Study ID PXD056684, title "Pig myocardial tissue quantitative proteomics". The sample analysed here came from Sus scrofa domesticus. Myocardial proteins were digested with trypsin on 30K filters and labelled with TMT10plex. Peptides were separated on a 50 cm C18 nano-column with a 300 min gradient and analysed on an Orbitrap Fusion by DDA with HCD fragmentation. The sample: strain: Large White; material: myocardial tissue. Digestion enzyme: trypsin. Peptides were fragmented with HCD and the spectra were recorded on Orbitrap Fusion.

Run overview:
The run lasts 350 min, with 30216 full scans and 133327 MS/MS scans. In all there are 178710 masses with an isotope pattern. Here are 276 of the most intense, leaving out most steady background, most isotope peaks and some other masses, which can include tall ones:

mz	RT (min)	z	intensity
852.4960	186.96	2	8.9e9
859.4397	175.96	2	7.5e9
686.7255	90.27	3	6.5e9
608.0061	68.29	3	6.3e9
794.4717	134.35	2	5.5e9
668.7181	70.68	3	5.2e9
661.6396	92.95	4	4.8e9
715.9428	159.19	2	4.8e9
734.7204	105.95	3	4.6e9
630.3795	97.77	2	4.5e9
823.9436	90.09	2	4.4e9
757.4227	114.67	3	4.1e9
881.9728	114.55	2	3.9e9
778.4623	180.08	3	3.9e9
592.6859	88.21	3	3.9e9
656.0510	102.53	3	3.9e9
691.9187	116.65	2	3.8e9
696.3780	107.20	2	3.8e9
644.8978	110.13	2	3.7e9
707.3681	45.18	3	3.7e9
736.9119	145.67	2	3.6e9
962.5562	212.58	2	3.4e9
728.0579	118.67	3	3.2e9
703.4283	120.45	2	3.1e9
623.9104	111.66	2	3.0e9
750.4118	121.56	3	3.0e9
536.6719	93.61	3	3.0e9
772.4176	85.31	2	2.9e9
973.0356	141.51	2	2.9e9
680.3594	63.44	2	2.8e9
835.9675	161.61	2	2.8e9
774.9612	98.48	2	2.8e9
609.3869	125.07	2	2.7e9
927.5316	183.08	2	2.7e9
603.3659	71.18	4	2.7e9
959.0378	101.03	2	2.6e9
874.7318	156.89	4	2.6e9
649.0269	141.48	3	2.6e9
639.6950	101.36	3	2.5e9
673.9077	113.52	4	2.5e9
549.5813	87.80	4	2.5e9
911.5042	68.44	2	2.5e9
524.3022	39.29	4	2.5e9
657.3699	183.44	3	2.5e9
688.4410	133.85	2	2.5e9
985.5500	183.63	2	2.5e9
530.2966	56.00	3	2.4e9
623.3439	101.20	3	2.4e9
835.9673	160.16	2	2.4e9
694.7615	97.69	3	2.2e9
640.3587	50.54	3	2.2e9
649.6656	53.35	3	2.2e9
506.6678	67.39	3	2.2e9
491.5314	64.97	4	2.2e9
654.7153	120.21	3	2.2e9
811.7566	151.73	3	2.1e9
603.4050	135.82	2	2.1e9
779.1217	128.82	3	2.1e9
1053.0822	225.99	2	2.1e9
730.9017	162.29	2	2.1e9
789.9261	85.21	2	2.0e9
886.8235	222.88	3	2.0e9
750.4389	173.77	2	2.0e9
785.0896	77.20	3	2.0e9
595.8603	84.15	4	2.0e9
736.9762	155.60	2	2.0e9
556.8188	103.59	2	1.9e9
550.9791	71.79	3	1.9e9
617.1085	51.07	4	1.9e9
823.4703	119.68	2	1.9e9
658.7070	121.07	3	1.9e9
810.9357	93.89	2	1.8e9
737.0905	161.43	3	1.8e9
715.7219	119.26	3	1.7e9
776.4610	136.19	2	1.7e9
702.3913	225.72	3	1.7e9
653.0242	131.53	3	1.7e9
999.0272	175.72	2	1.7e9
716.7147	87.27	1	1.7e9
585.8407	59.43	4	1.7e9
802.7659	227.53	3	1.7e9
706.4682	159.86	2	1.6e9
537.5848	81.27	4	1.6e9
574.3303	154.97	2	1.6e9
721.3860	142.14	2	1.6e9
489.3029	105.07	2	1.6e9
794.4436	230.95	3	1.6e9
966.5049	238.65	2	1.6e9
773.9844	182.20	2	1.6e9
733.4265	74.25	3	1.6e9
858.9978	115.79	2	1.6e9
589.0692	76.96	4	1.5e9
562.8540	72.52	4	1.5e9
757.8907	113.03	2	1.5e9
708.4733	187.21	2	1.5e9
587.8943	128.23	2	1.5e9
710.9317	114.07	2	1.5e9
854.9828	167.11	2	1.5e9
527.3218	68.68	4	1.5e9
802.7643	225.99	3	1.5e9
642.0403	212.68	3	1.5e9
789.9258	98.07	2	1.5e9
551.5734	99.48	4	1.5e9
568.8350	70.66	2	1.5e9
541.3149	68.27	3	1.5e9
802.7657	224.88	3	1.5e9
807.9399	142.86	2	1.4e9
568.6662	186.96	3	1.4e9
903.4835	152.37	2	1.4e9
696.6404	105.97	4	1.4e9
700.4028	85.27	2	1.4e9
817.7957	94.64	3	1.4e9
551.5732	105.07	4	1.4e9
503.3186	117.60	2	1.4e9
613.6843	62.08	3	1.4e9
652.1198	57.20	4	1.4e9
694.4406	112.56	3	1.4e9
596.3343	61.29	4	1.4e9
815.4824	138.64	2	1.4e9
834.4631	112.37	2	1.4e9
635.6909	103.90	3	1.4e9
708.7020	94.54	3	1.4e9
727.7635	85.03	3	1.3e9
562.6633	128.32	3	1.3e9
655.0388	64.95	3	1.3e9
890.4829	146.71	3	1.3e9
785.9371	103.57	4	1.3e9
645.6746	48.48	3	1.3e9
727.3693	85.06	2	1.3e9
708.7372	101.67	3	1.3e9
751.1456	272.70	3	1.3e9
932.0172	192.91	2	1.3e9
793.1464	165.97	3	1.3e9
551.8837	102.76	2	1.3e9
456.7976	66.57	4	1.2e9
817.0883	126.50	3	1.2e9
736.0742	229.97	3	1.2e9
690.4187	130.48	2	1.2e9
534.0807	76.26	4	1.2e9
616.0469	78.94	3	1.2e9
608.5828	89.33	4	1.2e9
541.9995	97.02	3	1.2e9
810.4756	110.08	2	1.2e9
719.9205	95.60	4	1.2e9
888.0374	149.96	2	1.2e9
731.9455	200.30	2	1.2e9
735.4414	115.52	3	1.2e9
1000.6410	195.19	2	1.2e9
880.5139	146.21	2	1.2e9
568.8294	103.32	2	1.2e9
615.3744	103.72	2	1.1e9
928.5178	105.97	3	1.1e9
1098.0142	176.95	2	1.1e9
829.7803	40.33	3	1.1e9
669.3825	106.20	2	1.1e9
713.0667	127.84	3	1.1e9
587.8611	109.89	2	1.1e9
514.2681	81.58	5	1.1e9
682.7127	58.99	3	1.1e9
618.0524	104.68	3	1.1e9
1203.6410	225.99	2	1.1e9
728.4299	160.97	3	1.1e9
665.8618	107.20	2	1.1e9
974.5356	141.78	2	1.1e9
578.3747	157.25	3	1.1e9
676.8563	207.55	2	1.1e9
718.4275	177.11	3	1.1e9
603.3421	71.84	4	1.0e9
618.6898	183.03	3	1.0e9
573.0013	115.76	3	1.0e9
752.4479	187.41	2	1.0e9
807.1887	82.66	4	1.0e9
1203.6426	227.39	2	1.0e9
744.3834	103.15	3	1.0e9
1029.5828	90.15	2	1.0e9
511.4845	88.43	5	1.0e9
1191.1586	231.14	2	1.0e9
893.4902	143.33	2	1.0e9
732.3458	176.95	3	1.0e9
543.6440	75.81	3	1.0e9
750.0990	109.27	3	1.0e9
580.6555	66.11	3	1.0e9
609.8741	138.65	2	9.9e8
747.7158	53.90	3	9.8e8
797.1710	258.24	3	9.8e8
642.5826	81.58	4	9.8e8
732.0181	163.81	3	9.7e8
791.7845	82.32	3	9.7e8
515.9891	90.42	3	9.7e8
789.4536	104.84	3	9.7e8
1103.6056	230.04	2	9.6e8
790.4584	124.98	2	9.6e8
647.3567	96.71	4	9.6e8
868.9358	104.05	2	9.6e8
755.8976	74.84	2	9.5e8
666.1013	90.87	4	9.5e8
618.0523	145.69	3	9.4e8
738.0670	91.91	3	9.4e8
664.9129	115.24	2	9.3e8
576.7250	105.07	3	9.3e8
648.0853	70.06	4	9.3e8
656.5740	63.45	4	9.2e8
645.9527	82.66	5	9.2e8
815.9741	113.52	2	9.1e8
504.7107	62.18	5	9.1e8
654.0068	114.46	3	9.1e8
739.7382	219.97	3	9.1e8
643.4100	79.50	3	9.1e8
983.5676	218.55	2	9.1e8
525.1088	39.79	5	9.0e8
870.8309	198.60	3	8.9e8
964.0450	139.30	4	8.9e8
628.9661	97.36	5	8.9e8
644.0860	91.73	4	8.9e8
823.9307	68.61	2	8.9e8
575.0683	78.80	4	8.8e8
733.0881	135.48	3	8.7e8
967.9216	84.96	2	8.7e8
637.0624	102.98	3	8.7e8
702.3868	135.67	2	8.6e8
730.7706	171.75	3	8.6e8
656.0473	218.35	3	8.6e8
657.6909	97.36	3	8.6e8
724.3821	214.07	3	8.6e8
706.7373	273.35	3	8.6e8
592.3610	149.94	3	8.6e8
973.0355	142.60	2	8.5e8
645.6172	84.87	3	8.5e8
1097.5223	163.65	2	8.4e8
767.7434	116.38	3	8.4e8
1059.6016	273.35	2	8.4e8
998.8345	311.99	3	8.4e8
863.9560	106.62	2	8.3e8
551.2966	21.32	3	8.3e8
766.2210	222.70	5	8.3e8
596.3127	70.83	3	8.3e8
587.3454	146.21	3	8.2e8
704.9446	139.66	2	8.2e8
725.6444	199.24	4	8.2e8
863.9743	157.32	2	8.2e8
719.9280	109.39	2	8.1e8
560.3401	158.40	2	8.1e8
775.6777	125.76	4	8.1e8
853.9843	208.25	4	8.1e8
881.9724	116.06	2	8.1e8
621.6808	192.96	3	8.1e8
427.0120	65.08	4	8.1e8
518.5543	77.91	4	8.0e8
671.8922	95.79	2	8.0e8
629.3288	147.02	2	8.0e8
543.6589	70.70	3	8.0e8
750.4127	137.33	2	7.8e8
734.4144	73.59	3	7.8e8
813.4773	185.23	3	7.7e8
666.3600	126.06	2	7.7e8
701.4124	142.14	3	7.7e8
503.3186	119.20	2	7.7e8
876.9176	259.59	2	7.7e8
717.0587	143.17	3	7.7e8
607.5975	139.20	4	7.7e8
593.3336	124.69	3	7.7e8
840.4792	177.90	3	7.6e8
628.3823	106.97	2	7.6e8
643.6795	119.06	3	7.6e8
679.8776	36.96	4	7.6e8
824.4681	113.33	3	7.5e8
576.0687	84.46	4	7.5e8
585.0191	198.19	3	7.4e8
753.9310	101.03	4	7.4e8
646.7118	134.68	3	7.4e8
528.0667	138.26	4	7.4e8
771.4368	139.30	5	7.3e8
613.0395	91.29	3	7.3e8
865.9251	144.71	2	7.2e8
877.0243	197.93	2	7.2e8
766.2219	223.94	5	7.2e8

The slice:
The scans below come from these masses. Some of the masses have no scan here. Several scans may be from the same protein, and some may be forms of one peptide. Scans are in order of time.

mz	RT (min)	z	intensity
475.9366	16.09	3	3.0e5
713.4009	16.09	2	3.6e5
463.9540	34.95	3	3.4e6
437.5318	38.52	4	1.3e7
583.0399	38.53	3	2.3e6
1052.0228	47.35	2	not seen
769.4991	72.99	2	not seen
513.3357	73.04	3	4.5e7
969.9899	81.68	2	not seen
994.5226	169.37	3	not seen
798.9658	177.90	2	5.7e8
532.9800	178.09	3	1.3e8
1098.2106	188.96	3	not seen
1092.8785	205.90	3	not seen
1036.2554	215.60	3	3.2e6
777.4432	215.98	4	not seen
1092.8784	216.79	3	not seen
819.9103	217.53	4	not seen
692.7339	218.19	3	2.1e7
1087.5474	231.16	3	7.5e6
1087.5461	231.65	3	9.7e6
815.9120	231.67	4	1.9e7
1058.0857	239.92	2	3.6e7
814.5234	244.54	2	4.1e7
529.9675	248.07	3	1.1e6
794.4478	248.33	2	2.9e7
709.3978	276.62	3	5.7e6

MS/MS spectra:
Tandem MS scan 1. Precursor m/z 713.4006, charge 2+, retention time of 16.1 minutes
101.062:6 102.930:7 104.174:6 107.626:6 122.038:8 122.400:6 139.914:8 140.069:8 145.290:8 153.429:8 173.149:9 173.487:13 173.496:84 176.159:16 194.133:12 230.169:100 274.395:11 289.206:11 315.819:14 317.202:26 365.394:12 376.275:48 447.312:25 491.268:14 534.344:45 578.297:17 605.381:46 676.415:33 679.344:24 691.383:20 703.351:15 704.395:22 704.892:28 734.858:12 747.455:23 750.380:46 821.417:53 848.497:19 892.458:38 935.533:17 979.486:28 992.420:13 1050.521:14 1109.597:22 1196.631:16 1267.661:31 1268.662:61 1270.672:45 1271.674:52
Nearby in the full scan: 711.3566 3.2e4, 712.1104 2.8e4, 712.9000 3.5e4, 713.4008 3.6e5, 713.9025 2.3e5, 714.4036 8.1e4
Best hit: (+229.16)-SSSSTAAASAK(+229.16)
P(correct): 99%
From: Hydroxyacyl-coenzyme A dehydrogenase, mitochondrial (HADH, P00348)
Peak labels:
- 230.169: intact tag
- 289.206: a1
- 317.202: b1
- 376.275: y1
- 447.312: y2
- 491.268: b3
- 534.344: y3
- 578.297: b4
- 605.381: y4
- 676.415: y5
- 679.344: b5
- 704.395: prec-H2O++
- 704.892: prec-NH3++
- 747.455: y6
- 750.380: b6
- 821.417: b7
- 848.497: y7
- 892.458: b8
- 935.533: y8
- 979.486: b9
- 1050.521: b10
- 1109.597: y10

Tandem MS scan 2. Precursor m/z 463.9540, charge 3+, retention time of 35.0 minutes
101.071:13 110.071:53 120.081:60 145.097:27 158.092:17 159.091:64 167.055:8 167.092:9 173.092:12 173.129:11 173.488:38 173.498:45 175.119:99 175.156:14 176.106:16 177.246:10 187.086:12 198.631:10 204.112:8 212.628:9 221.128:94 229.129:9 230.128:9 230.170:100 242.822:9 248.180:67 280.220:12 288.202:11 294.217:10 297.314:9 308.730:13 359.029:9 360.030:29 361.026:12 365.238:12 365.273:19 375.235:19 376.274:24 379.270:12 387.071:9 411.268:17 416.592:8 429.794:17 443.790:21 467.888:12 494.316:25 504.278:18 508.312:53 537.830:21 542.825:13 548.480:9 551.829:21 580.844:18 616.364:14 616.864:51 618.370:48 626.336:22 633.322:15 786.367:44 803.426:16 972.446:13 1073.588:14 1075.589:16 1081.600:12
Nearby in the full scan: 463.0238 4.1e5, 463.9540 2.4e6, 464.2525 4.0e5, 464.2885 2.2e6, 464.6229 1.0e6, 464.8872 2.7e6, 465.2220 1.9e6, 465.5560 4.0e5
Best hit: (+229.16)-K(+229.16)GIEESLR
P(correct): 99%
From: Hydroxyacyl-coenzyme A dehydrogenase, mitochondrial (HADH, P00348)
Peak labels:
- 158.092: y1-NH3
- 175.119: y1
- 230.170: intact tag
- 288.202: y2
- 294.217: b1++
- 375.235: y3
- 379.270: b3++
- 443.790: b4++
- 504.278: y4
- 508.312: b5++
- 542.825: b6-H2O++
- 551.829: b6++
- 633.322: y5
- 803.426: y7

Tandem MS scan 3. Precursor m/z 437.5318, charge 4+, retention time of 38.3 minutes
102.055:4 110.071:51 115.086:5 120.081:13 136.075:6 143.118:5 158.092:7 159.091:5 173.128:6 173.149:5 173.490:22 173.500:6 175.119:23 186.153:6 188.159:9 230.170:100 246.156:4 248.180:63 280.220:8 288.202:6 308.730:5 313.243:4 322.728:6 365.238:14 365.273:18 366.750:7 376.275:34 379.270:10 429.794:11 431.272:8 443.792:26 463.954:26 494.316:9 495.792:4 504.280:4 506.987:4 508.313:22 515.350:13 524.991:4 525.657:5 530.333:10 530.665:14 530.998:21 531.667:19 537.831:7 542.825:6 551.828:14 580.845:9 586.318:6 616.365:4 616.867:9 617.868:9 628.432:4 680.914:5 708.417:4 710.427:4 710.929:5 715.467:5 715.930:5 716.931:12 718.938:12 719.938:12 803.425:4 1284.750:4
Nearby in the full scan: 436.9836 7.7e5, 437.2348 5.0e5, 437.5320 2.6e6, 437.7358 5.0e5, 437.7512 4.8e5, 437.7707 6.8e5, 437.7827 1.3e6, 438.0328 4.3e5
Relative to scan 2, the neutral mass is about 357.26 Da heavier. Recurring here: that scan's b3++, b4++, b5++ and b6++.
Best hit: (+229.16)-K(+229.16)GIEESLRK(+229.16)
P(correct): 99%
From: Hydroxyacyl-coenzyme A dehydrogenase, mitochondrial (HADH, P00348)
Peak labels:
- 102.055: immonium E
- 230.170: intact tag
- 322.728: b2++
- 366.750: y4++
- 376.275: y1
- 379.270: b3++
- 431.272: y5++
- 443.792: b4++
- 495.792: y6++
- 508.313: b5++
- 515.350: y2-NH3
- 542.825: b6-H2O++
- 551.828: b6++
- 580.845: y8++
- 628.432: y3-NH3
- 715.467: y4-NH3

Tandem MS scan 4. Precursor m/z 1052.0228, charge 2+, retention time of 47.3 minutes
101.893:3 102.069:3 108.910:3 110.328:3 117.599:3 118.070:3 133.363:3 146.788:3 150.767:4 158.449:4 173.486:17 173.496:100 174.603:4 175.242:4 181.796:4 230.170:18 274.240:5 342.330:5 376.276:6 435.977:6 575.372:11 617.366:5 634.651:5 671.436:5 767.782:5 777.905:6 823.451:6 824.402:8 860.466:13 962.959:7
Best hit: no peptide assigned

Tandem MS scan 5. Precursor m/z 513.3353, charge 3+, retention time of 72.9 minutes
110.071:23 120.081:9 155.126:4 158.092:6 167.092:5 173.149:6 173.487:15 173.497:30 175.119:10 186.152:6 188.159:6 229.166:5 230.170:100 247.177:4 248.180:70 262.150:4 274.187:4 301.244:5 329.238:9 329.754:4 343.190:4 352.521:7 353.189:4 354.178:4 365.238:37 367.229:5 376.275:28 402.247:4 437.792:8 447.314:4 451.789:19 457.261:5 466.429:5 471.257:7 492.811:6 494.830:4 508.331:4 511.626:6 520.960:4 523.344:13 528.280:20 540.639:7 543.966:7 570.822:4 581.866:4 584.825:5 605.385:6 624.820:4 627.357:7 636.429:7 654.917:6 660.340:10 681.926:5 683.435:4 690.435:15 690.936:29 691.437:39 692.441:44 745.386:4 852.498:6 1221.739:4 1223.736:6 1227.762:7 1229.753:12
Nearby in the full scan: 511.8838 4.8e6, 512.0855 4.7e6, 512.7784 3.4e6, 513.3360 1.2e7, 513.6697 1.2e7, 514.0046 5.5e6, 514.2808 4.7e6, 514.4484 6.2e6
Best hit: (+229.16)-VK(+229.16)SELFK(+229.16)
P(correct): 90%
From: Hydroxyacyl-coenzyme A dehydrogenase, mitochondrial (HADH, P00348)
Peak labels:
- 120.081: immonium F
- 230.170: intact tag
- 301.244: a1
- 329.238: b1
- 376.275: y1
- 451.789: b4++
- 508.331: b5++
- 523.344: y2
- 581.866: b6++
- 605.385: y6++
- 636.429: y3
- 852.498: y5

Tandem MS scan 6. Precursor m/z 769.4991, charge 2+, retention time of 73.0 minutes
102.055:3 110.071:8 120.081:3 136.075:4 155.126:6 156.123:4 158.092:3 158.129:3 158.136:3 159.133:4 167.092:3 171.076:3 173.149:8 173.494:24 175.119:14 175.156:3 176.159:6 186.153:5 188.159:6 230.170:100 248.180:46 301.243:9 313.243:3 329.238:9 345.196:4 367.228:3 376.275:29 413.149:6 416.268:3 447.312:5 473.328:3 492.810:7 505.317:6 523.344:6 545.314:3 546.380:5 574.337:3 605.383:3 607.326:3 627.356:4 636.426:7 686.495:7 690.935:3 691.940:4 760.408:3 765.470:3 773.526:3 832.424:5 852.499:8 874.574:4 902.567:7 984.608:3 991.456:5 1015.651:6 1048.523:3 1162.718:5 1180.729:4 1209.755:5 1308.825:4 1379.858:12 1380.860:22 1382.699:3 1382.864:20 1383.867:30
Same neutral mass as scan 5, at another charge and at about the same time. Shared peaks include that scan's b1, y1, y2, y3, y5 and y6++.
Best hit: (+229.16)-VK(+229.16)SELFK(+229.16)
P(correct): 99%
From: Hydroxyacyl-coenzyme A dehydrogenase, mitochondrial (HADH, P00348)
Peak labels:
- 102.055: immonium E
- 120.081: immonium F
- 230.170: intact tag
- 301.243: a1
- 329.238: b1
- 376.275: y1
- 523.344: y2
- 574.337: int K(+229.16)SE
- 605.383: y6++
- 636.426: y3
- 686.495: b2
- 765.470: y4
- 773.526: b3
- 852.499: y5
- 874.574: a4
- 902.567: b4
- 1015.651: b5
- 1162.718: b6
- 1209.755: y6

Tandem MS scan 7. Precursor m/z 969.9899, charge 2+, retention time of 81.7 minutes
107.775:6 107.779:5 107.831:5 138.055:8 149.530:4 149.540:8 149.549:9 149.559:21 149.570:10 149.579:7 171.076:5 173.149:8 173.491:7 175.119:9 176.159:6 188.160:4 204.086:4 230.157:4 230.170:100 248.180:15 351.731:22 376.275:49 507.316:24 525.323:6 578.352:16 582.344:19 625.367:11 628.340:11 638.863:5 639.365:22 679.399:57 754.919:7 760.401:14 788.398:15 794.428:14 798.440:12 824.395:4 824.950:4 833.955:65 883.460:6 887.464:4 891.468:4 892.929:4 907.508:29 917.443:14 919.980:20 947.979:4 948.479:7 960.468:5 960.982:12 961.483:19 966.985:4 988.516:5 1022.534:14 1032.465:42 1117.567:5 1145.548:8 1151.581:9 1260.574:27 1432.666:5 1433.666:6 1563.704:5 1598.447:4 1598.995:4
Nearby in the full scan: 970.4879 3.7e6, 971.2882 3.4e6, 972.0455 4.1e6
Best hit: (+229.16)-GDASK(+100.02)EDIDTAMK(+229.16)
P(correct): 90%
From: Hydroxyacyl-coenzyme A dehydrogenase, mitochondrial (HADH, P00348)
Peak labels:
- 230.170: intact tag
- 376.275: y1
- 507.316: y2
- 578.352: y3
- 679.399: y4
- 760.401: a5
- 788.398: b5
- 794.428: y5
- 907.508: y6
- 917.443: b6
- 960.982: prec-H2O++
- 961.483: prec-NH3++
- 1022.534: y7
- 1032.465: b7
- 1145.548: b8
- 1151.581: y8
- 1260.574: b9
- 1432.666: b11
- 1433.666: b11 M+1
- 1563.704: b12

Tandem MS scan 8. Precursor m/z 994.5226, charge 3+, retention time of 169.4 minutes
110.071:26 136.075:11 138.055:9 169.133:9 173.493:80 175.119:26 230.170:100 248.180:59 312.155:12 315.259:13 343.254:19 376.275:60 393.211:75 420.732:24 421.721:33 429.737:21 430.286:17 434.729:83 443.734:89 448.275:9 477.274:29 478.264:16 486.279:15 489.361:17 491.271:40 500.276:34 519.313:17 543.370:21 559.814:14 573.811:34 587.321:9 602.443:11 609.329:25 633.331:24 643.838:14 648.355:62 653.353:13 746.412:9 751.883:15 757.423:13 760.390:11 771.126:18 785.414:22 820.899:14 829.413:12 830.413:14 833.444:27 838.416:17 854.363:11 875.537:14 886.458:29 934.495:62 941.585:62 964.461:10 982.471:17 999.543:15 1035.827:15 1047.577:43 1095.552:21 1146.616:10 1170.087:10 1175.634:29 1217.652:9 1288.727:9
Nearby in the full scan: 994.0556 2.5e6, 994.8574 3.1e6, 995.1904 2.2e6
Best hit: (+229.16)-FAAEHTIFASNTSSLQITSLANATTR
P(correct): 99%
From: Hydroxyacyl-coenzyme A dehydrogenase, mitochondrial (HADH, P00348)
Peak labels:
- 110.071: immonium H
- 175.119: y1
- 230.170: intact tag
- 393.211: b5++
- 434.729: b6-H2O++
- 443.734: b6++
- 448.275: b2
- 491.271: b7-H2O++
- 500.276: b7++
- 519.313: b3
- 573.811: b8++
- 609.329: b9++
- 633.331: y6
- 643.838: b10-H2O++
- 648.355: b4
- 746.412: y7
- 751.883: b12-NH3++
- 757.423: a5
- 760.390: b12++
- 785.414: b5
- 833.444: y8
- 838.416: b14-H2O++
- 886.458: b6
- 934.495: y9
- 999.543: b7
- 1047.577: y10
- 1146.616: b8
- 1175.634: y11
- 1217.652: b9
- 1288.727: y12

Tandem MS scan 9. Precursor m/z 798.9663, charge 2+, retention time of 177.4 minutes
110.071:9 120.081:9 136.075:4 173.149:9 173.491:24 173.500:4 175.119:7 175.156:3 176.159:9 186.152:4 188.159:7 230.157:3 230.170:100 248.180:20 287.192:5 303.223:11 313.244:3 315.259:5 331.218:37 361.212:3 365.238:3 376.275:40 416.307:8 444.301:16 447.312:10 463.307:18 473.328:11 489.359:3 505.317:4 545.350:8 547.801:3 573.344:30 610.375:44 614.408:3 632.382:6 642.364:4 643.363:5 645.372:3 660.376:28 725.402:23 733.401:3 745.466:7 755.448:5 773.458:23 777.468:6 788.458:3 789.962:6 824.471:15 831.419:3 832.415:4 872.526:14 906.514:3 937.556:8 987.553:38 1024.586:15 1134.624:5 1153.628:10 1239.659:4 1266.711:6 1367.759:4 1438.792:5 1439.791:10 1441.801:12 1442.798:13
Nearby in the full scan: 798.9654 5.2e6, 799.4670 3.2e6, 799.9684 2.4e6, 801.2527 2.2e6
Best hit: (+229.16)-TLESLVDFSK(+229.16)
P(correct): 99%
From: Hydroxyacyl-coenzyme A dehydrogenase, mitochondrial (HADH, P00348)
Peak labels:
- 120.081: immonium F
- 230.170: intact tag
- 303.223: a1
- 331.218: b1
- 376.275: y1
- 416.307: a2
- 444.301: b2
- 463.307: y2
- 545.350: a3
- 573.344: b3
- 610.375: y3
- 632.382: a4
- 642.364: b4-H2O
- 660.376: b4
- 725.402: y4
- 745.466: a5
- 755.448: b5-H2O
- 773.458: b5
- 789.962: prec-H2O++
- 824.471: y5
- 872.526: b6
- 937.556: y6
- 987.553: b7
- 1024.586: y7
- 1134.624: b8
- 1153.628: y8
- 1266.711: y9

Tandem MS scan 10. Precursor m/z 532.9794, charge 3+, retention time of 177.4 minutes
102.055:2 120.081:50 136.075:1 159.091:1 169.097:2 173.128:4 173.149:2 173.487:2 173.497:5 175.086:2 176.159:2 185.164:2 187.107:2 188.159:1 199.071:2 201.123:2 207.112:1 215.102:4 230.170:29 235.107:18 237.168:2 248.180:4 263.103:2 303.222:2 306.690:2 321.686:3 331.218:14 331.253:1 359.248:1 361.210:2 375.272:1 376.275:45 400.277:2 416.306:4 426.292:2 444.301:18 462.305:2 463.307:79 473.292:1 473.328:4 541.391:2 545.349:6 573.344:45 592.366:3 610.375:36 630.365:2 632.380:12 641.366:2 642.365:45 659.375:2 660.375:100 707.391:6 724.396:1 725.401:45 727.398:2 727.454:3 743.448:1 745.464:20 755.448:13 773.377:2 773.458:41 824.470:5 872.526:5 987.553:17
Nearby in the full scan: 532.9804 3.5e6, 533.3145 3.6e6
The same neutral mass as scan 9, in a different charge state and at about the same time. Shared peaks include scan 9's b5, b6, b7, y1, y2, y3, y4 and y5.
Best hit: (+229.16)-TLESLVDFSK(+229.16)
P(correct): 99%
From: Hydroxyacyl-coenzyme A dehydrogenase, mitochondrial (HADH, P00348)
Peak labels:
- 102.055: immonium E
- 120.081: immonium F
- 173.128: int SL-CO
- 187.107: int VD-CO
- 201.123: int SL
- 207.112: int FS-CO
- 215.102: int VD
- 230.170: intact tag
- 235.107: int FS
- 263.103: int DF
- 303.222: a1
- 331.218: b1
- 359.248: y1-NH3
- 376.275: y1
- 416.306: a2
- 426.292: b2-H2O
- 444.301: b2
- 463.307: y2
- 545.349: a3
- 573.344: b3
- 592.366: y3-H2O
- 610.375: y3
- 632.380: a4
- 642.365: b4-H2O
- 660.375: b4
- 707.391: y4-H2O
- 725.401: y4
- 745.464: a5
- 755.448: b5-H2O
- 773.458: b5
- 824.470: y5
- 872.526: b6
- 987.553: b7

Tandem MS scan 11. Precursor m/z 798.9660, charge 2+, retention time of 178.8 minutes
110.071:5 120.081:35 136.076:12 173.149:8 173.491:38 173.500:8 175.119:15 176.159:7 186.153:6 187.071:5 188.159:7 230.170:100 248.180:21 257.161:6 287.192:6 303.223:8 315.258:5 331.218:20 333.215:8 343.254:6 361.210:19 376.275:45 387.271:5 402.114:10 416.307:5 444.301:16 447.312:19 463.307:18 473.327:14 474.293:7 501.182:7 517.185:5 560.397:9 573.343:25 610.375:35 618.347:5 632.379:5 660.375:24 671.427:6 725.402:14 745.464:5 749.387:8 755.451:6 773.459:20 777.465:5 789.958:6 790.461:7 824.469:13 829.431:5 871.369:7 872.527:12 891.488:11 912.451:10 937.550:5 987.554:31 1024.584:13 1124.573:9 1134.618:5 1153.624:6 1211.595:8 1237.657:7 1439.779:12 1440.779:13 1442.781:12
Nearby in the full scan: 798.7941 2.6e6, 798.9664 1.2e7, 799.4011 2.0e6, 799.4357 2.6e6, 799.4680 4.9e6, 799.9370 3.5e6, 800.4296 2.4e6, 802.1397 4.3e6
Same precursor as scan 9. Recurring here: that scan's y1, y2, y3, y4, y5, y6, y7 and y8.
Best hit: (+229.16)-TLESLVDFSK(+229.16)
P(correct): 99%
From: Hydroxyacyl-coenzyme A dehydrogenase, mitochondrial (HADH, P00348)
Peak labels:
- 120.081: immonium F
- 230.170: intact tag
- 303.223: a1
- 331.218: b1
- 376.275: y1
- 416.307: a2
- 444.301: b2
- 463.307: y2
- 573.343: b3
- 610.375: y3
- 632.379: a4
- 660.375: b4
- 725.402: y4
- 745.464: a5
- 755.451: b5-H2O
- 773.459: b5
- 789.958: prec-H2O++
- 790.461: prec-H2O++ M+1
- 824.469: y5
- 872.527: b6
- 937.550: y6
- 987.554: b7
- 1024.584: y7
- 1134.618: b8
- 1153.624: y8

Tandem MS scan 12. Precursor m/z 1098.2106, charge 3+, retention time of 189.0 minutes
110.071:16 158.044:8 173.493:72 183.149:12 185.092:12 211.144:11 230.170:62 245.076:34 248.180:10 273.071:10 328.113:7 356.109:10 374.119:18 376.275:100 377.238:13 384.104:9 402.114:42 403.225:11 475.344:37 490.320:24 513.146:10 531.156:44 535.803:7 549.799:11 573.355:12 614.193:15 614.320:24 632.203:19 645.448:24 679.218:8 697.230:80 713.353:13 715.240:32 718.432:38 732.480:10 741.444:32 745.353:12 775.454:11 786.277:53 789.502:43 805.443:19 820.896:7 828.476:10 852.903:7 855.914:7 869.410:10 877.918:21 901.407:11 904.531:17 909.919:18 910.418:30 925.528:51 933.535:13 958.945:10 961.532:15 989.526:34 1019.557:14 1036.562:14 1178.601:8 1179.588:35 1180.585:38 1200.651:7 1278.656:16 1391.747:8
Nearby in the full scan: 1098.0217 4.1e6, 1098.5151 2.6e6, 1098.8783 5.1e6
Best hit: (+229.16)-FIIDGWHEM(+15.99)DSQNPLFQPSPAM(+15.99)NK(+229.16)
P(correct): 99%
From: Hydroxyacyl-coenzyme A dehydrogenase, mitochondrial (HADH, P00348)
Peak labels:
- 110.071: immonium H
- 230.170: intact tag
- 376.275: y1
- 377.238: b1
- 403.225: y5++
- 490.320: b2
- 549.799: b7++
- 573.355: y3-CH4SO
- 614.320: b8++
- 718.432: b4
- 741.444: y5-CH4SO
- 745.353: b10++
- 775.454: b5
- 805.443: y5
- 828.476: y6-CH4SO
- 852.903: b12++
- 901.407: b13-NH3++
- 909.919: b13++
- 910.418: b13++ M+1
- 925.528: y7-CH4SO
- 933.535: a6
- 961.532: b6
- 989.526: y7
- 1200.651: y9-CH4SO

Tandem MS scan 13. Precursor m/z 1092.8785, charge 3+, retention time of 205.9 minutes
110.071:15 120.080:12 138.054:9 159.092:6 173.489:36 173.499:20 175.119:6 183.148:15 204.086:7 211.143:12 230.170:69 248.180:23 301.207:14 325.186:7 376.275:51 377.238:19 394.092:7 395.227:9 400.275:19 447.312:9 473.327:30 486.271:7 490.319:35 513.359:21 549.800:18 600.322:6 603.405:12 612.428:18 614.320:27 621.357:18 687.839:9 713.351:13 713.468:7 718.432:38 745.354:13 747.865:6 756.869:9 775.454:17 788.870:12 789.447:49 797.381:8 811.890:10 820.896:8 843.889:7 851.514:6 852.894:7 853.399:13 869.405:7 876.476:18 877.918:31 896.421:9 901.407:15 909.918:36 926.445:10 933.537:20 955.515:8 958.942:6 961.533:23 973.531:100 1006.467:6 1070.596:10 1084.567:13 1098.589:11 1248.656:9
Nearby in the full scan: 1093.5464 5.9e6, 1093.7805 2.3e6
Against scan 12, the neutral mass is about 16.00 Da lighter. The peaks in common include scan 12's b5, b6, b7++, b8++, b10++, b12++, b13++ and y1. Moved by the same mass, divided by the ion's charge: scan 12's y5 to 789.447, y5++ to 395.227, y7 to 973.531.
Best hit: (+229.16)-FIIDGWHEM(+15.99)DSQNPLFQPSPAMNK(+229.16)
P(correct): 99%
From: Hydroxyacyl-coenzyme A dehydrogenase, mitochondrial (HADH, P00348)
Peak labels:
- 110.071: immonium H
- 120.080: immonium F
- 159.092: immonium W
- 183.148: int PL-CO
- 211.143: int PL
- 230.170: intact tag
- 325.186: int NPL
- 376.275: y1
- 377.238: b1
- 395.227: y5++
- 486.271: int PLFQ
- 490.319: b2
- 549.800: b7++
- 603.405: b3
- 614.320: b8++
- 621.357: y3
- 687.839: b9++
- 718.432: b4
- 745.354: b10++
- 775.454: b5
- 788.870: b11++
- 789.447: y5
- 843.889: b12-H2O++
- 852.894: b12++
- 853.399: b12++ M+1
- 876.476: y6
- 901.407: b13-NH3++
- 909.918: b13++
- 933.537: a6
- 955.515: y7-H2O
- 961.533: b6
- 973.531: y7
- 1006.467: b15-NH3++
- 1070.596: a7
- 1084.567: y8-NH3
- 1098.589: b7
- 1248.656: y9

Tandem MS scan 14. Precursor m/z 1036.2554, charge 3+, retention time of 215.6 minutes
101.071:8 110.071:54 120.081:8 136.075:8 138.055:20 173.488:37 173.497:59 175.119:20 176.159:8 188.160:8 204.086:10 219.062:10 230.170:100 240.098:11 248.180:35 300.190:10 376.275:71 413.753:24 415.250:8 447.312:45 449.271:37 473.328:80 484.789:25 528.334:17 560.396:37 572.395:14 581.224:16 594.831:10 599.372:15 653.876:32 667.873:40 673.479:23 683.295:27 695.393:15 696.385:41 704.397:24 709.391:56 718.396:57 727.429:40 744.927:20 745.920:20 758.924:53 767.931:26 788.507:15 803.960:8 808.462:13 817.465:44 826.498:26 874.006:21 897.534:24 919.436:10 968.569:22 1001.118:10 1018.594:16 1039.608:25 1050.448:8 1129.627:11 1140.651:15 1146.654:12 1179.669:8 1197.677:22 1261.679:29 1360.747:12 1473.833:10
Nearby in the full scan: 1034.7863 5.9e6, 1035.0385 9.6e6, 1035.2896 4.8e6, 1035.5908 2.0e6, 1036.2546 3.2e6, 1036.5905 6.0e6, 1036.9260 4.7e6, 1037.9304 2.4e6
Best hit: (+229.16)-GAGIAQVAAATGHTVVLVDQTEDILAK(+229.16)
P(correct): 99%
From: Hydroxyacyl-coenzyme A dehydrogenase, mitochondrial (HADH, P00348)
Peak labels:
- 101.071: immonium Q
- 110.071: immonium H
- 230.170: intact tag
- 300.190: int TVV
- 376.275: y1
- 415.250: b3
- 447.312: y2
- 528.334: b4
- 560.396: y3
- 599.372: b5
- 667.873: b13++
- 673.479: y4
- 709.391: b14-H2O++
- 718.396: b14++
- 727.429: b6
- 758.924: b15-H2O++
- 767.931: b15++
- 788.507: y5
- 808.462: b16-H2O++
- 817.465: b16++
- 826.498: b7
- 874.006: b17++
- 897.534: b8
- 968.569: b9
- 1018.594: y7
- 1039.608: b10
- 1129.627: y8-NH3
- 1140.651: b11
- 1146.654: y8
- 1179.669: b12-H2O
- 1197.677: b12
- 1261.679: y9
- 1360.747: y10
- 1473.833: y11

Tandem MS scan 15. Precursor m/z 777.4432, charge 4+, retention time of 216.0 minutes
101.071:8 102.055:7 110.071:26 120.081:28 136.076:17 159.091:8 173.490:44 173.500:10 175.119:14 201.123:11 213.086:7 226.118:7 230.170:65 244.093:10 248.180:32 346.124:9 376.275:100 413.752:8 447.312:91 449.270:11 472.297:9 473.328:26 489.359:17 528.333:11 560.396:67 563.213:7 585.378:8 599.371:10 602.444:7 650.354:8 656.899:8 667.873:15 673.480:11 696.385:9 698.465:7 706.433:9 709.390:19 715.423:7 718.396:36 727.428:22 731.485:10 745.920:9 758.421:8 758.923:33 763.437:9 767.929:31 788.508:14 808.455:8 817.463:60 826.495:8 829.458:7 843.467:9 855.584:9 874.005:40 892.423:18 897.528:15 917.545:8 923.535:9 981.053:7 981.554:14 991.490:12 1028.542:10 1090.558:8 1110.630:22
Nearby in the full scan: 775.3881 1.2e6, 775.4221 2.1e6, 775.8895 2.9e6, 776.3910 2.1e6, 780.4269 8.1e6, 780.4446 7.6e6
Same neutral mass as scan 14, in a different charge state and at about the same time. The peaks in common include scan 14's b15++, b16++, b17++, y1, y2, y3, y4 and y5.
Best hit: (+229.16)-GAGIAQVAAATGHTVVLVDQTEDILAK(+229.16)
P(correct): 99%
From: Hydroxyacyl-coenzyme A dehydrogenase, mitochondrial (HADH, P00348)
Peak labels:
- 101.071: immonium Q
- 102.055: immonium E
- 110.071: immonium H
- 201.123: int TV
- 230.170: intact tag
- 244.093: int DQ
- 346.124: int TED
- 376.275: y1
- 447.312: y2
- 528.333: b4
- 560.396: y3
- 599.371: b5
- 667.873: b13++
- 673.480: y4
- 709.390: b14-H2O++
- 718.396: b14++
- 727.428: b6
- 758.923: b15-H2O++
- 767.929: b15++
- 788.508: y5
- 808.455: b16-H2O++
- 817.463: b16++
- 826.495: b7
- 874.005: b17++
- 897.528: b8
- 917.545: y6
- 923.535: b18++
- 981.053: b19++
- 981.554: b19++ M+1

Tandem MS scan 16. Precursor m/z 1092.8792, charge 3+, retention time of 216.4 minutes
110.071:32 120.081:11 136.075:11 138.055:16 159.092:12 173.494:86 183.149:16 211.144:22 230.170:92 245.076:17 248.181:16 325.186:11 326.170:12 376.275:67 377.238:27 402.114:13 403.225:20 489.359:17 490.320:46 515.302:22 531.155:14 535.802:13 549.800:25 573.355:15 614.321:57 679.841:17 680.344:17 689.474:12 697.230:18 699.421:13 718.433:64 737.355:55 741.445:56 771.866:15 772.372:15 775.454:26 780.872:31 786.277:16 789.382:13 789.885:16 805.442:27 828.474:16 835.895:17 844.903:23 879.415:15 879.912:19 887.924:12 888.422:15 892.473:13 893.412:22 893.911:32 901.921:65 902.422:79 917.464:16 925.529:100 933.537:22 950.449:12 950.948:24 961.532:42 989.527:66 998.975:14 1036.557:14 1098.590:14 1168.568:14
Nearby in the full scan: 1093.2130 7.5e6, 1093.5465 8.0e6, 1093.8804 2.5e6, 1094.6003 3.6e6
Same precursor as scan 13, but 11 min later. A modification may sit on another residue here, which would move the fragments between the two sites. Shared peaks include that scan's b2, b4, b5, b6, b7, b7++, b8++ and y1.
Best hit: (+229.16)-FIIDGWHEMDSQNPLFQPSPAM(+15.99)NK(+229.16)
P(correct): 99%
From: Hydroxyacyl-coenzyme A dehydrogenase, mitochondrial (HADH, P00348)
Peak labels:
- 110.071: immonium H
- 120.081: immonium F
- 159.092: immonium W
- 183.149: int PL-CO
- 211.144: int PL
- 230.170: intact tag
- 325.186: int NPL
- 376.275: y1
- 377.238: b1
- 403.225: y5++
- 490.320: b2
- 549.800: b7++
- 573.355: y3-CH4SO
- 614.321: b8++
- 679.841: b9++
- 680.344: b9++ M+1
- 718.433: b4
- 737.355: b10++
- 741.445: y5-CH4SO
- 771.866: b11-H2O++
- 772.372: b11-H2O++ M+1
- 775.454: b5
- 780.872: b11++
- 805.442: y5
- 828.474: y6-CH4SO
- 835.895: b12-H2O++
- 844.903: b12++
- 892.473: y6
- 893.412: b13-NH3++
- 893.911: b13-NH3++ M+1
- 901.921: b13++
- 902.422: b13++ M+1
- 925.529: y7-CH4SO
- 933.537: a6
- 950.449: b14++
- 950.948: b14++ M+1
- 961.532: b6
- 989.527: y7
- 1098.590: b7

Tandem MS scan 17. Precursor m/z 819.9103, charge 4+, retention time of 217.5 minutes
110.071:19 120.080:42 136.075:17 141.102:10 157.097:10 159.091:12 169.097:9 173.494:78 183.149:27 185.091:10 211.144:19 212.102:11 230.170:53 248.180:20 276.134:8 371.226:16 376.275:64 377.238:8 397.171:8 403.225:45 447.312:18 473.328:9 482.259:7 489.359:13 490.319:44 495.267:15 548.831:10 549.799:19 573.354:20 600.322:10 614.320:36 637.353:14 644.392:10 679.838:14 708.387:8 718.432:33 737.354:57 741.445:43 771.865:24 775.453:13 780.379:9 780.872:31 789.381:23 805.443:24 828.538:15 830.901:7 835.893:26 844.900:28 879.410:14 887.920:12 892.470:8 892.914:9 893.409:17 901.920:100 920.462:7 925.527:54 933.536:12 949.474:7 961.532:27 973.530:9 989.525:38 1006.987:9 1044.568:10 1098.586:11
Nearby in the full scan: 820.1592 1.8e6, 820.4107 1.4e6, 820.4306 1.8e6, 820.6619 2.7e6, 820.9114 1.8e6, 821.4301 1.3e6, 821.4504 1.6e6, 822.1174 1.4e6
The same neutral mass as scan 13, at another charge, but 12 min later. A modification may sit on another residue here, which would move the fragments between the two sites. The peaks in common include scan 13's b2, b4, b5, b6, b7, b7++, b8++ and y1.
Best hit: (+229.16)-FIIDGWHEMDSQNPLFQPSPAM(+15.99)NK(+229.16)
P(correct): 99%
From: Hydroxyacyl-coenzyme A dehydrogenase, mitochondrial (HADH, P00348)
Peak labels:
- 110.071: immonium H
- 120.080: immonium F
- 141.102: int PA-CO
- 157.097: int PS-CO
- 159.091: immonium W
- 169.097: int PA
- 183.149: int PL-CO
- 185.091: int PS
- 211.144: int PL
- 212.102: int NP
- 230.170: intact tag
- 276.134: int FQ
- 371.226: y5-CH4SO++
- 376.275: y1
- 377.238: b1
- 403.225: y5++
- 490.319: b2
- 495.267: y7++
- 549.799: b7++
- 573.354: y3-CH4SO
- 614.320: b8++
- 637.353: y3
- 644.392: y4-CH4SO
- 679.838: b9++
- 708.387: y4
- 718.432: b4
- 737.354: b10++
- 741.445: y5-CH4SO
- 771.865: b11-H2O++
- 775.453: b5
- 780.872: b11++
- 805.443: y5
- 835.893: b12-H2O++
- 844.900: b12++
- 892.470: y6
- 892.914: b13-H2O++
- 893.409: b13-NH3++
- 901.920: b13++
- 925.527: y7-CH4SO
- 933.536: a6
- 961.532: b6
- 989.525: y7
- 1006.987: b15++
- 1098.586: b7

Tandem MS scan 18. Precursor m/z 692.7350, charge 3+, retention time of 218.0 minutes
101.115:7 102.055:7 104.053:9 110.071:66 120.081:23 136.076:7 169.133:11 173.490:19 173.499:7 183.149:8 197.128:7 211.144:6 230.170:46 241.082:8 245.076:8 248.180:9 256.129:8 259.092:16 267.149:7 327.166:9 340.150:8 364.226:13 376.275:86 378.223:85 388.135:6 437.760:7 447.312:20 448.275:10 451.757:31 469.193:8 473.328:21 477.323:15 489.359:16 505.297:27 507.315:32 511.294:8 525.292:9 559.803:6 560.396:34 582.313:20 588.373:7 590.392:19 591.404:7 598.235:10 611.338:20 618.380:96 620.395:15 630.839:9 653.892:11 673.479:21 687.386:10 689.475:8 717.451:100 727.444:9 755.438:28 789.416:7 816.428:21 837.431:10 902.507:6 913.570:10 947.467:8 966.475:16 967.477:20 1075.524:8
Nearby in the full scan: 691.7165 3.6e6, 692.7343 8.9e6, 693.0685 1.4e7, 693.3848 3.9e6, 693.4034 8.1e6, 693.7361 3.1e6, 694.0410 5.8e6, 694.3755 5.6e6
Best hit: (+229.16)-FAGLHFFNPVPLMK(+229.16)
P(correct): 99%
From: Hydroxyacyl-coenzyme A dehydrogenase, mitochondrial (HADH, P00348)
Peak labels:
- 104.053: immonium M
- 110.071: immonium H
- 120.081: immonium F
- 169.133: int PV-CO
- 183.149: int PL-CO
- 197.128: int PV
- 211.144: int PL
- 230.170: intact tag
- 376.275: y1
- 378.223: b5++
- 448.275: b2
- 451.757: b6++
- 505.297: b3
- 507.315: y2
- 525.292: b7++
- 582.313: b8++
- 618.380: b4
- 620.395: y3
- 630.839: b9++
- 717.451: y4
- 727.444: a5
- 755.438: b5
- 902.507: b6
- 913.570: y6
Probable co-eluting peptide: (+229.16)-AFYPEEISSMVLTK(+229.16), 3+, precursor 691.72. Ions: y2 477.323, b3 611.338, y4 689.475, b5 837.431, b6 966.475

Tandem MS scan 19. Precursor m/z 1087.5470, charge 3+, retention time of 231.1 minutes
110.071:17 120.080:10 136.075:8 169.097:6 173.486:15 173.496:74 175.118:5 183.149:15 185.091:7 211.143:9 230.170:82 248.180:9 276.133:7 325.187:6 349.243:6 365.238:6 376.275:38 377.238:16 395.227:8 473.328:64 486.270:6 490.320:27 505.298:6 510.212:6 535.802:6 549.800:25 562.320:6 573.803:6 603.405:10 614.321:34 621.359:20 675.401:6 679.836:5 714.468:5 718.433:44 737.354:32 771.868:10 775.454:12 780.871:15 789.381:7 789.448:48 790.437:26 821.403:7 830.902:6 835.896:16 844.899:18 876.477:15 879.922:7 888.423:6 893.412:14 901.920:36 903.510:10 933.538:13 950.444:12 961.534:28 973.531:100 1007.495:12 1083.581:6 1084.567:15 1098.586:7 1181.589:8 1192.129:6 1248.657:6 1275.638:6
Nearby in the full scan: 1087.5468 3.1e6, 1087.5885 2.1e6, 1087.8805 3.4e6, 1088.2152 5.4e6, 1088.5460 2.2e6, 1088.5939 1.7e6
Relative to scan 17, the neutral mass is about 15.99 Da lighter. Shared peaks include scan 17's b7++, b8++, b9++, b10++, b11++, b12++, b13++ and y1. Shifted by that mass, divided by the ion's charge: that scan's y3 to 621.359, y5 to 789.448, y5++ to 395.227, y6 to 876.477, y7 to 973.531.
Best hit: (+229.16)-FIIDGWHEMDSQNPLFQPSPAMNK(+229.16)
P(correct): 99%
From: Hydroxyacyl-coenzyme A dehydrogenase, mitochondrial (HADH, P00348)
Peak labels:
- 110.071: immonium H
- 120.080: immonium F
- 169.097: int PA
- 183.149: int PL-CO
- 185.091: int PS
- 211.143: int PL
- 230.170: intact tag
- 276.133: int FQ
- 325.187: int NPL
- 349.243: a1
- 376.275: y1
- 377.238: b1
- 395.227: y5++
- 486.270: int PLFQ
- 490.320: b2
- 510.212: int GWHE
- 549.800: b7++
- 603.405: b3
- 614.321: b8++
- 621.359: y3
- 679.836: b9++
- 718.433: b4
- 737.354: b10++
- 771.868: b11-H2O++
- 775.454: b5
- 780.871: b11++
- 789.448: y5
- 835.896: b12-H2O++
- 844.899: b12++
- 876.477: y6
- 893.412: b13-NH3++
- 901.920: b13++
- 933.538: a6
- 950.444: b14++
- 961.534: b6
- 973.531: y7
- 1083.581: y8-H2O
- 1084.567: y8-NH3
- 1098.586: b7
- 1248.657: y9

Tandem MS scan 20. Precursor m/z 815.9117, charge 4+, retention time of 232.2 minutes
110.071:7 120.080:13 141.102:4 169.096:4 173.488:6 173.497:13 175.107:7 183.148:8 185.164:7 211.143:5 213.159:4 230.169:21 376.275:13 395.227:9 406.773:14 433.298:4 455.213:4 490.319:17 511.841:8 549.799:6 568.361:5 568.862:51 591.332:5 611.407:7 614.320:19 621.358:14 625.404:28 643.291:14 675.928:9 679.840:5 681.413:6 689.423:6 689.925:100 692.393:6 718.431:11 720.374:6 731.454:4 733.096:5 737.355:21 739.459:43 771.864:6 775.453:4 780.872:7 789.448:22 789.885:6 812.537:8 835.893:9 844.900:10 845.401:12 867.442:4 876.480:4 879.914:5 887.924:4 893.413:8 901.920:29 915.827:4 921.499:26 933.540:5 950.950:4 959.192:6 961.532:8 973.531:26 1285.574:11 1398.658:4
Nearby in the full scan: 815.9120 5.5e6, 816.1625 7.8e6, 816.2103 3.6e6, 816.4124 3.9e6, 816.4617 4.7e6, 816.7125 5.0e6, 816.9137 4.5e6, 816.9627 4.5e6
The same neutral mass as scan 19, at another charge. The peaks in common include scan 19's b12++, b13++, y1, y3, y5, y5++, y6 and y7.
Best hit: (+229.16)-FIIDGWHEMDSQNPLFQPSPAMNK(+229.16)
P(correct): 99%
From: Hydroxyacyl-coenzyme A dehydrogenase, mitochondrial (HADH, P00348)
Peak labels:
- 110.071: immonium H
- 120.080: immonium F
- 230.169: intact tag
- 376.275: y1
- 395.227: y5++
- 490.319: b2
- 549.799: b7++
- 614.320: b8++
- 621.358: y3
- 679.840: b9++
- 692.393: y4
- 718.431: b4
- 737.355: b10++
- 771.864: b11-H2O++
- 775.453: b5
- 780.872: b11++
- 789.448: y5
- 835.893: b12-H2O++
- 844.900: b12++
- 845.401: b12++ M+1
- 876.480: y6
- 893.413: b13-NH3++
- 901.920: b13++
- 933.540: a6
- 961.532: b6
- 973.531: y7

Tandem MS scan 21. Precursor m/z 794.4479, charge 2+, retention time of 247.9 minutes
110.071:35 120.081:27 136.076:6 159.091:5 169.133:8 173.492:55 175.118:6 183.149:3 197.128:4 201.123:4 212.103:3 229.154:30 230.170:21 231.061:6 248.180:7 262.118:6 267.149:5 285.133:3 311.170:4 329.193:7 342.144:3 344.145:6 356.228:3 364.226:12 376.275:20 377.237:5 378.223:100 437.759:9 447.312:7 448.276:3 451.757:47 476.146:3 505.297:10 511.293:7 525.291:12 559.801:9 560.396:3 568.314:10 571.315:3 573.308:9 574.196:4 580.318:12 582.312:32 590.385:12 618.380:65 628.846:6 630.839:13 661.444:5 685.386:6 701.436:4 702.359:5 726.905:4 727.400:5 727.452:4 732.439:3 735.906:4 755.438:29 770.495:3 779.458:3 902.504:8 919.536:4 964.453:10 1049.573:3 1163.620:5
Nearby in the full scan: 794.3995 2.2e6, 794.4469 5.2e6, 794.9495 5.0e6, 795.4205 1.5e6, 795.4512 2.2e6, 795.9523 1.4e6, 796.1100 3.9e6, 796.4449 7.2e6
Compared with scan 18, the neutral mass is about 488.30 Da lighter. Recurring here: that scan's b3, b4, b5, b6, b6++, b7++, b8++ and b9++. Moved by the same mass: that scan's y4 to 229.154 (y2 here).
Best hit: (+229.16)-FAGLHFFNPVPL
P(correct): 99%
From: Hydroxyacyl-coenzyme A dehydrogenase, mitochondrial (HADH, P00348)
Peak labels:
- 110.071: immonium H
- 120.081: immonium F
- 169.133: int PV-CO
- 197.128: int PV
- 212.103: int NP
- 229.154: y2
- 230.170: intact tag
- 262.118: int FN
- 285.133: int HF
- 311.170: int NPV
- 377.237: b1
- 448.276: b2
- 451.757: b6++
- 505.297: b3
- 525.291: b7++
- 573.308: b8-H2O++
- 582.312: b8++
- 590.385: a4
- 618.380: b4
- 630.839: b9++
- 755.438: b5
- 902.504: b6
- 1049.573: b7
- 1163.620: b8

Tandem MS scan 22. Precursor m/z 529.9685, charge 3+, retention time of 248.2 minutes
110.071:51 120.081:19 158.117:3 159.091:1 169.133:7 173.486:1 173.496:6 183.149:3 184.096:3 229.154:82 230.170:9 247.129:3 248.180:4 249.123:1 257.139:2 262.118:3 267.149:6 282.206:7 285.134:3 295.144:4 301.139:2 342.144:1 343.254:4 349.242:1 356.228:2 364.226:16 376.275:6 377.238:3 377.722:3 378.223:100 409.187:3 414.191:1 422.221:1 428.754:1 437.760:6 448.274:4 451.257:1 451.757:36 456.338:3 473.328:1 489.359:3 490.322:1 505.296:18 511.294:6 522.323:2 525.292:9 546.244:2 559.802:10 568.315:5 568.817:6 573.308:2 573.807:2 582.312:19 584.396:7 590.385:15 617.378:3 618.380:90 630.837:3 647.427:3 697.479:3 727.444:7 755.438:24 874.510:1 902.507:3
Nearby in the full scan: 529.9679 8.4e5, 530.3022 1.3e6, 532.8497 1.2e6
The same neutral mass as scan 21, at another charge and at about the same time. The peaks in common include scan 21's b4, b5, b6, b6++, b7++, b8++, b9++ and y2.
Best hit: (+229.16)-FAGLHFFNPVPL
P(correct): 99%
From: Hydroxyacyl-coenzyme A dehydrogenase, mitochondrial (HADH, P00348)
Peak labels:
- 110.071: immonium H
- 120.081: immonium F
- 229.154: y2
- 230.170: intact tag
- 257.139: int HF-CO
- 262.118: int FN
- 267.149: int FF-CO
- 285.134: int HF
- 295.144: int FF
- 349.242: a1
- 377.238: b1
- 378.223: b5++
- 409.187: int FFN
- 448.274: b2
- 451.757: b6++
- 505.296: b3
- 525.292: b7++
- 546.244: int HFFN
- 573.308: b8-H2O++
- 573.807: b8-H2O++ M+1
- 582.312: b8++
- 590.385: a4
- 618.380: b4
- 630.837: b9++
- 727.444: a5
- 755.438: b5
- 874.510: a6
- 902.507: b6

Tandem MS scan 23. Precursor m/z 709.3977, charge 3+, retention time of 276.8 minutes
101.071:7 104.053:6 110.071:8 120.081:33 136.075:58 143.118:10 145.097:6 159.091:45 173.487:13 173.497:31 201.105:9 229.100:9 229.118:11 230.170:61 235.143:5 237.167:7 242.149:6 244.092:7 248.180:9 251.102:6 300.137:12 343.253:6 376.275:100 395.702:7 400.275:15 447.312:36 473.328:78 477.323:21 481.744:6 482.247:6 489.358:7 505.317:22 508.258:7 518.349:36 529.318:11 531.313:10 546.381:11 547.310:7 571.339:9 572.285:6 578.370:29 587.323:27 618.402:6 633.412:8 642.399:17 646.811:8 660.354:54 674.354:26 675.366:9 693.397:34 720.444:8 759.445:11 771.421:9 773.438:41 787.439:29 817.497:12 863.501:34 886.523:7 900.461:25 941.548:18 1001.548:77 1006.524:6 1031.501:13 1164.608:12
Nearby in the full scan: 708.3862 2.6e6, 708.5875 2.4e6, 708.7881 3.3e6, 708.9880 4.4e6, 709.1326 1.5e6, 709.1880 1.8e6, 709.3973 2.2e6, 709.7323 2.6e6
Best hit: (+229.16)-GPFELLDYVGLDTTK(+229.16)
P(correct): 99%
From: Hydroxyacyl-coenzyme A dehydrogenase, mitochondrial (HADH, P00348)
Peak labels:
- 120.081: immonium F
- 136.075: immonium Y
- 230.170: intact tag
- 376.275: y1
- 477.323: y2
- 531.313: b3
- 578.370: y3
- 660.354: b4
- 693.397: y4
- 773.438: b5
- 863.501: y6
- 886.523: b6
- 1001.548: b7
- 1164.608: b8

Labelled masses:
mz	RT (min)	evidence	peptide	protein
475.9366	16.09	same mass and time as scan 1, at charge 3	(+229.16)-SSSSTAAASAK(+229.16)	HADH
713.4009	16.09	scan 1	(+229.16)-SSSSTAAASAK(+229.16)	HADH
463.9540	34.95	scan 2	(+229.16)-K(+229.16)GIEESLR	HADH
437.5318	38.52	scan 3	(+229.16)-K(+229.16)GIEESLRK(+229.16)	HADH
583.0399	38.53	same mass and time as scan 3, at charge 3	(+229.16)-K(+229.16)GIEESLRK(+229.16)	HADH
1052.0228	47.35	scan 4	unknown	-
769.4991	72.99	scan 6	(+229.16)-VK(+229.16)SELFK(+229.16)	HADH
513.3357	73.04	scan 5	(+229.16)-VK(+229.16)SELFK(+229.16)	HADH
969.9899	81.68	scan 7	(+229.16)-GDASK(+100.02)EDIDTAMK(+229.16)	HADH
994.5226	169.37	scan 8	(+229.16)-FAAEHTIFASNTSSLQITSLANATTR	HADH
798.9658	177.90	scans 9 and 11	(+229.16)-TLESLVDFSK(+229.16)	HADH
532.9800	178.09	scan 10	(+229.16)-TLESLVDFSK(+229.16)	HADH
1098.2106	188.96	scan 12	(+229.16)-FIIDGWHEM(+15.99)DSQNPLFQPSPAM(+15.99)NK(+229.16)	HADH
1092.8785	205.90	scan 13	(+229.16)-FIIDGWHEM(+15.99)DSQNPLFQPSPAMNK(+229.16)	HADH
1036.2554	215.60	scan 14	(+229.16)-GAGIAQVAAATGHTVVLVDQTEDILAK(+229.16)	HADH
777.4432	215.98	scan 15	(+229.16)-GAGIAQVAAATGHTVVLVDQTEDILAK(+229.16)	HADH
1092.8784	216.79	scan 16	(+229.16)-FIIDGWHEMDSQNPLFQPSPAM(+15.99)NK(+229.16)	HADH
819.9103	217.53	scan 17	(+229.16)-FIIDGWHEMDSQNPLFQPSPAM(+15.99)NK(+229.16)	HADH
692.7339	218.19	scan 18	(+229.16)-FAGLHFFNPVPLMK(+229.16)	HADH
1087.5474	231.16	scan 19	(+229.16)-FIIDGWHEMDSQNPLFQPSPAMNK(+229.16)	HADH
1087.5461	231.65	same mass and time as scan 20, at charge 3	(+229.16)-FIIDGWHEMDSQNPLFQPSPAMNK(+229.16)	HADH
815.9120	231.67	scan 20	(+229.16)-FIIDGWHEMDSQNPLFQPSPAMNK(+229.16)	HADH
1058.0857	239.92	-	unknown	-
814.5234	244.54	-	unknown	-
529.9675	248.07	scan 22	(+229.16)-FAGLHFFNPVPL	HADH
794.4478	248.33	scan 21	(+229.16)-FAGLHFFNPVPL	HADH
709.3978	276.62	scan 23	(+229.16)-GPFELLDYVGLDTTK(+229.16)	HADH

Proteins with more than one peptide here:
- Scans 1, 2, 3, 5, 6, 7, 8, 9, 10, 11, 12, 13, 14, 15, 16, 17, 18, 19, 20, 21, 22 and 23: 12 peptides of Hydroxyacyl-coenzyme A dehydrogenase, mitochondrial (HADH, P00348). These scans cover residues 13-23, 39-65, 68-76, 126-132, 137-162, 166-179, 193-202, 237-249 and 257-295 of its 314 residues.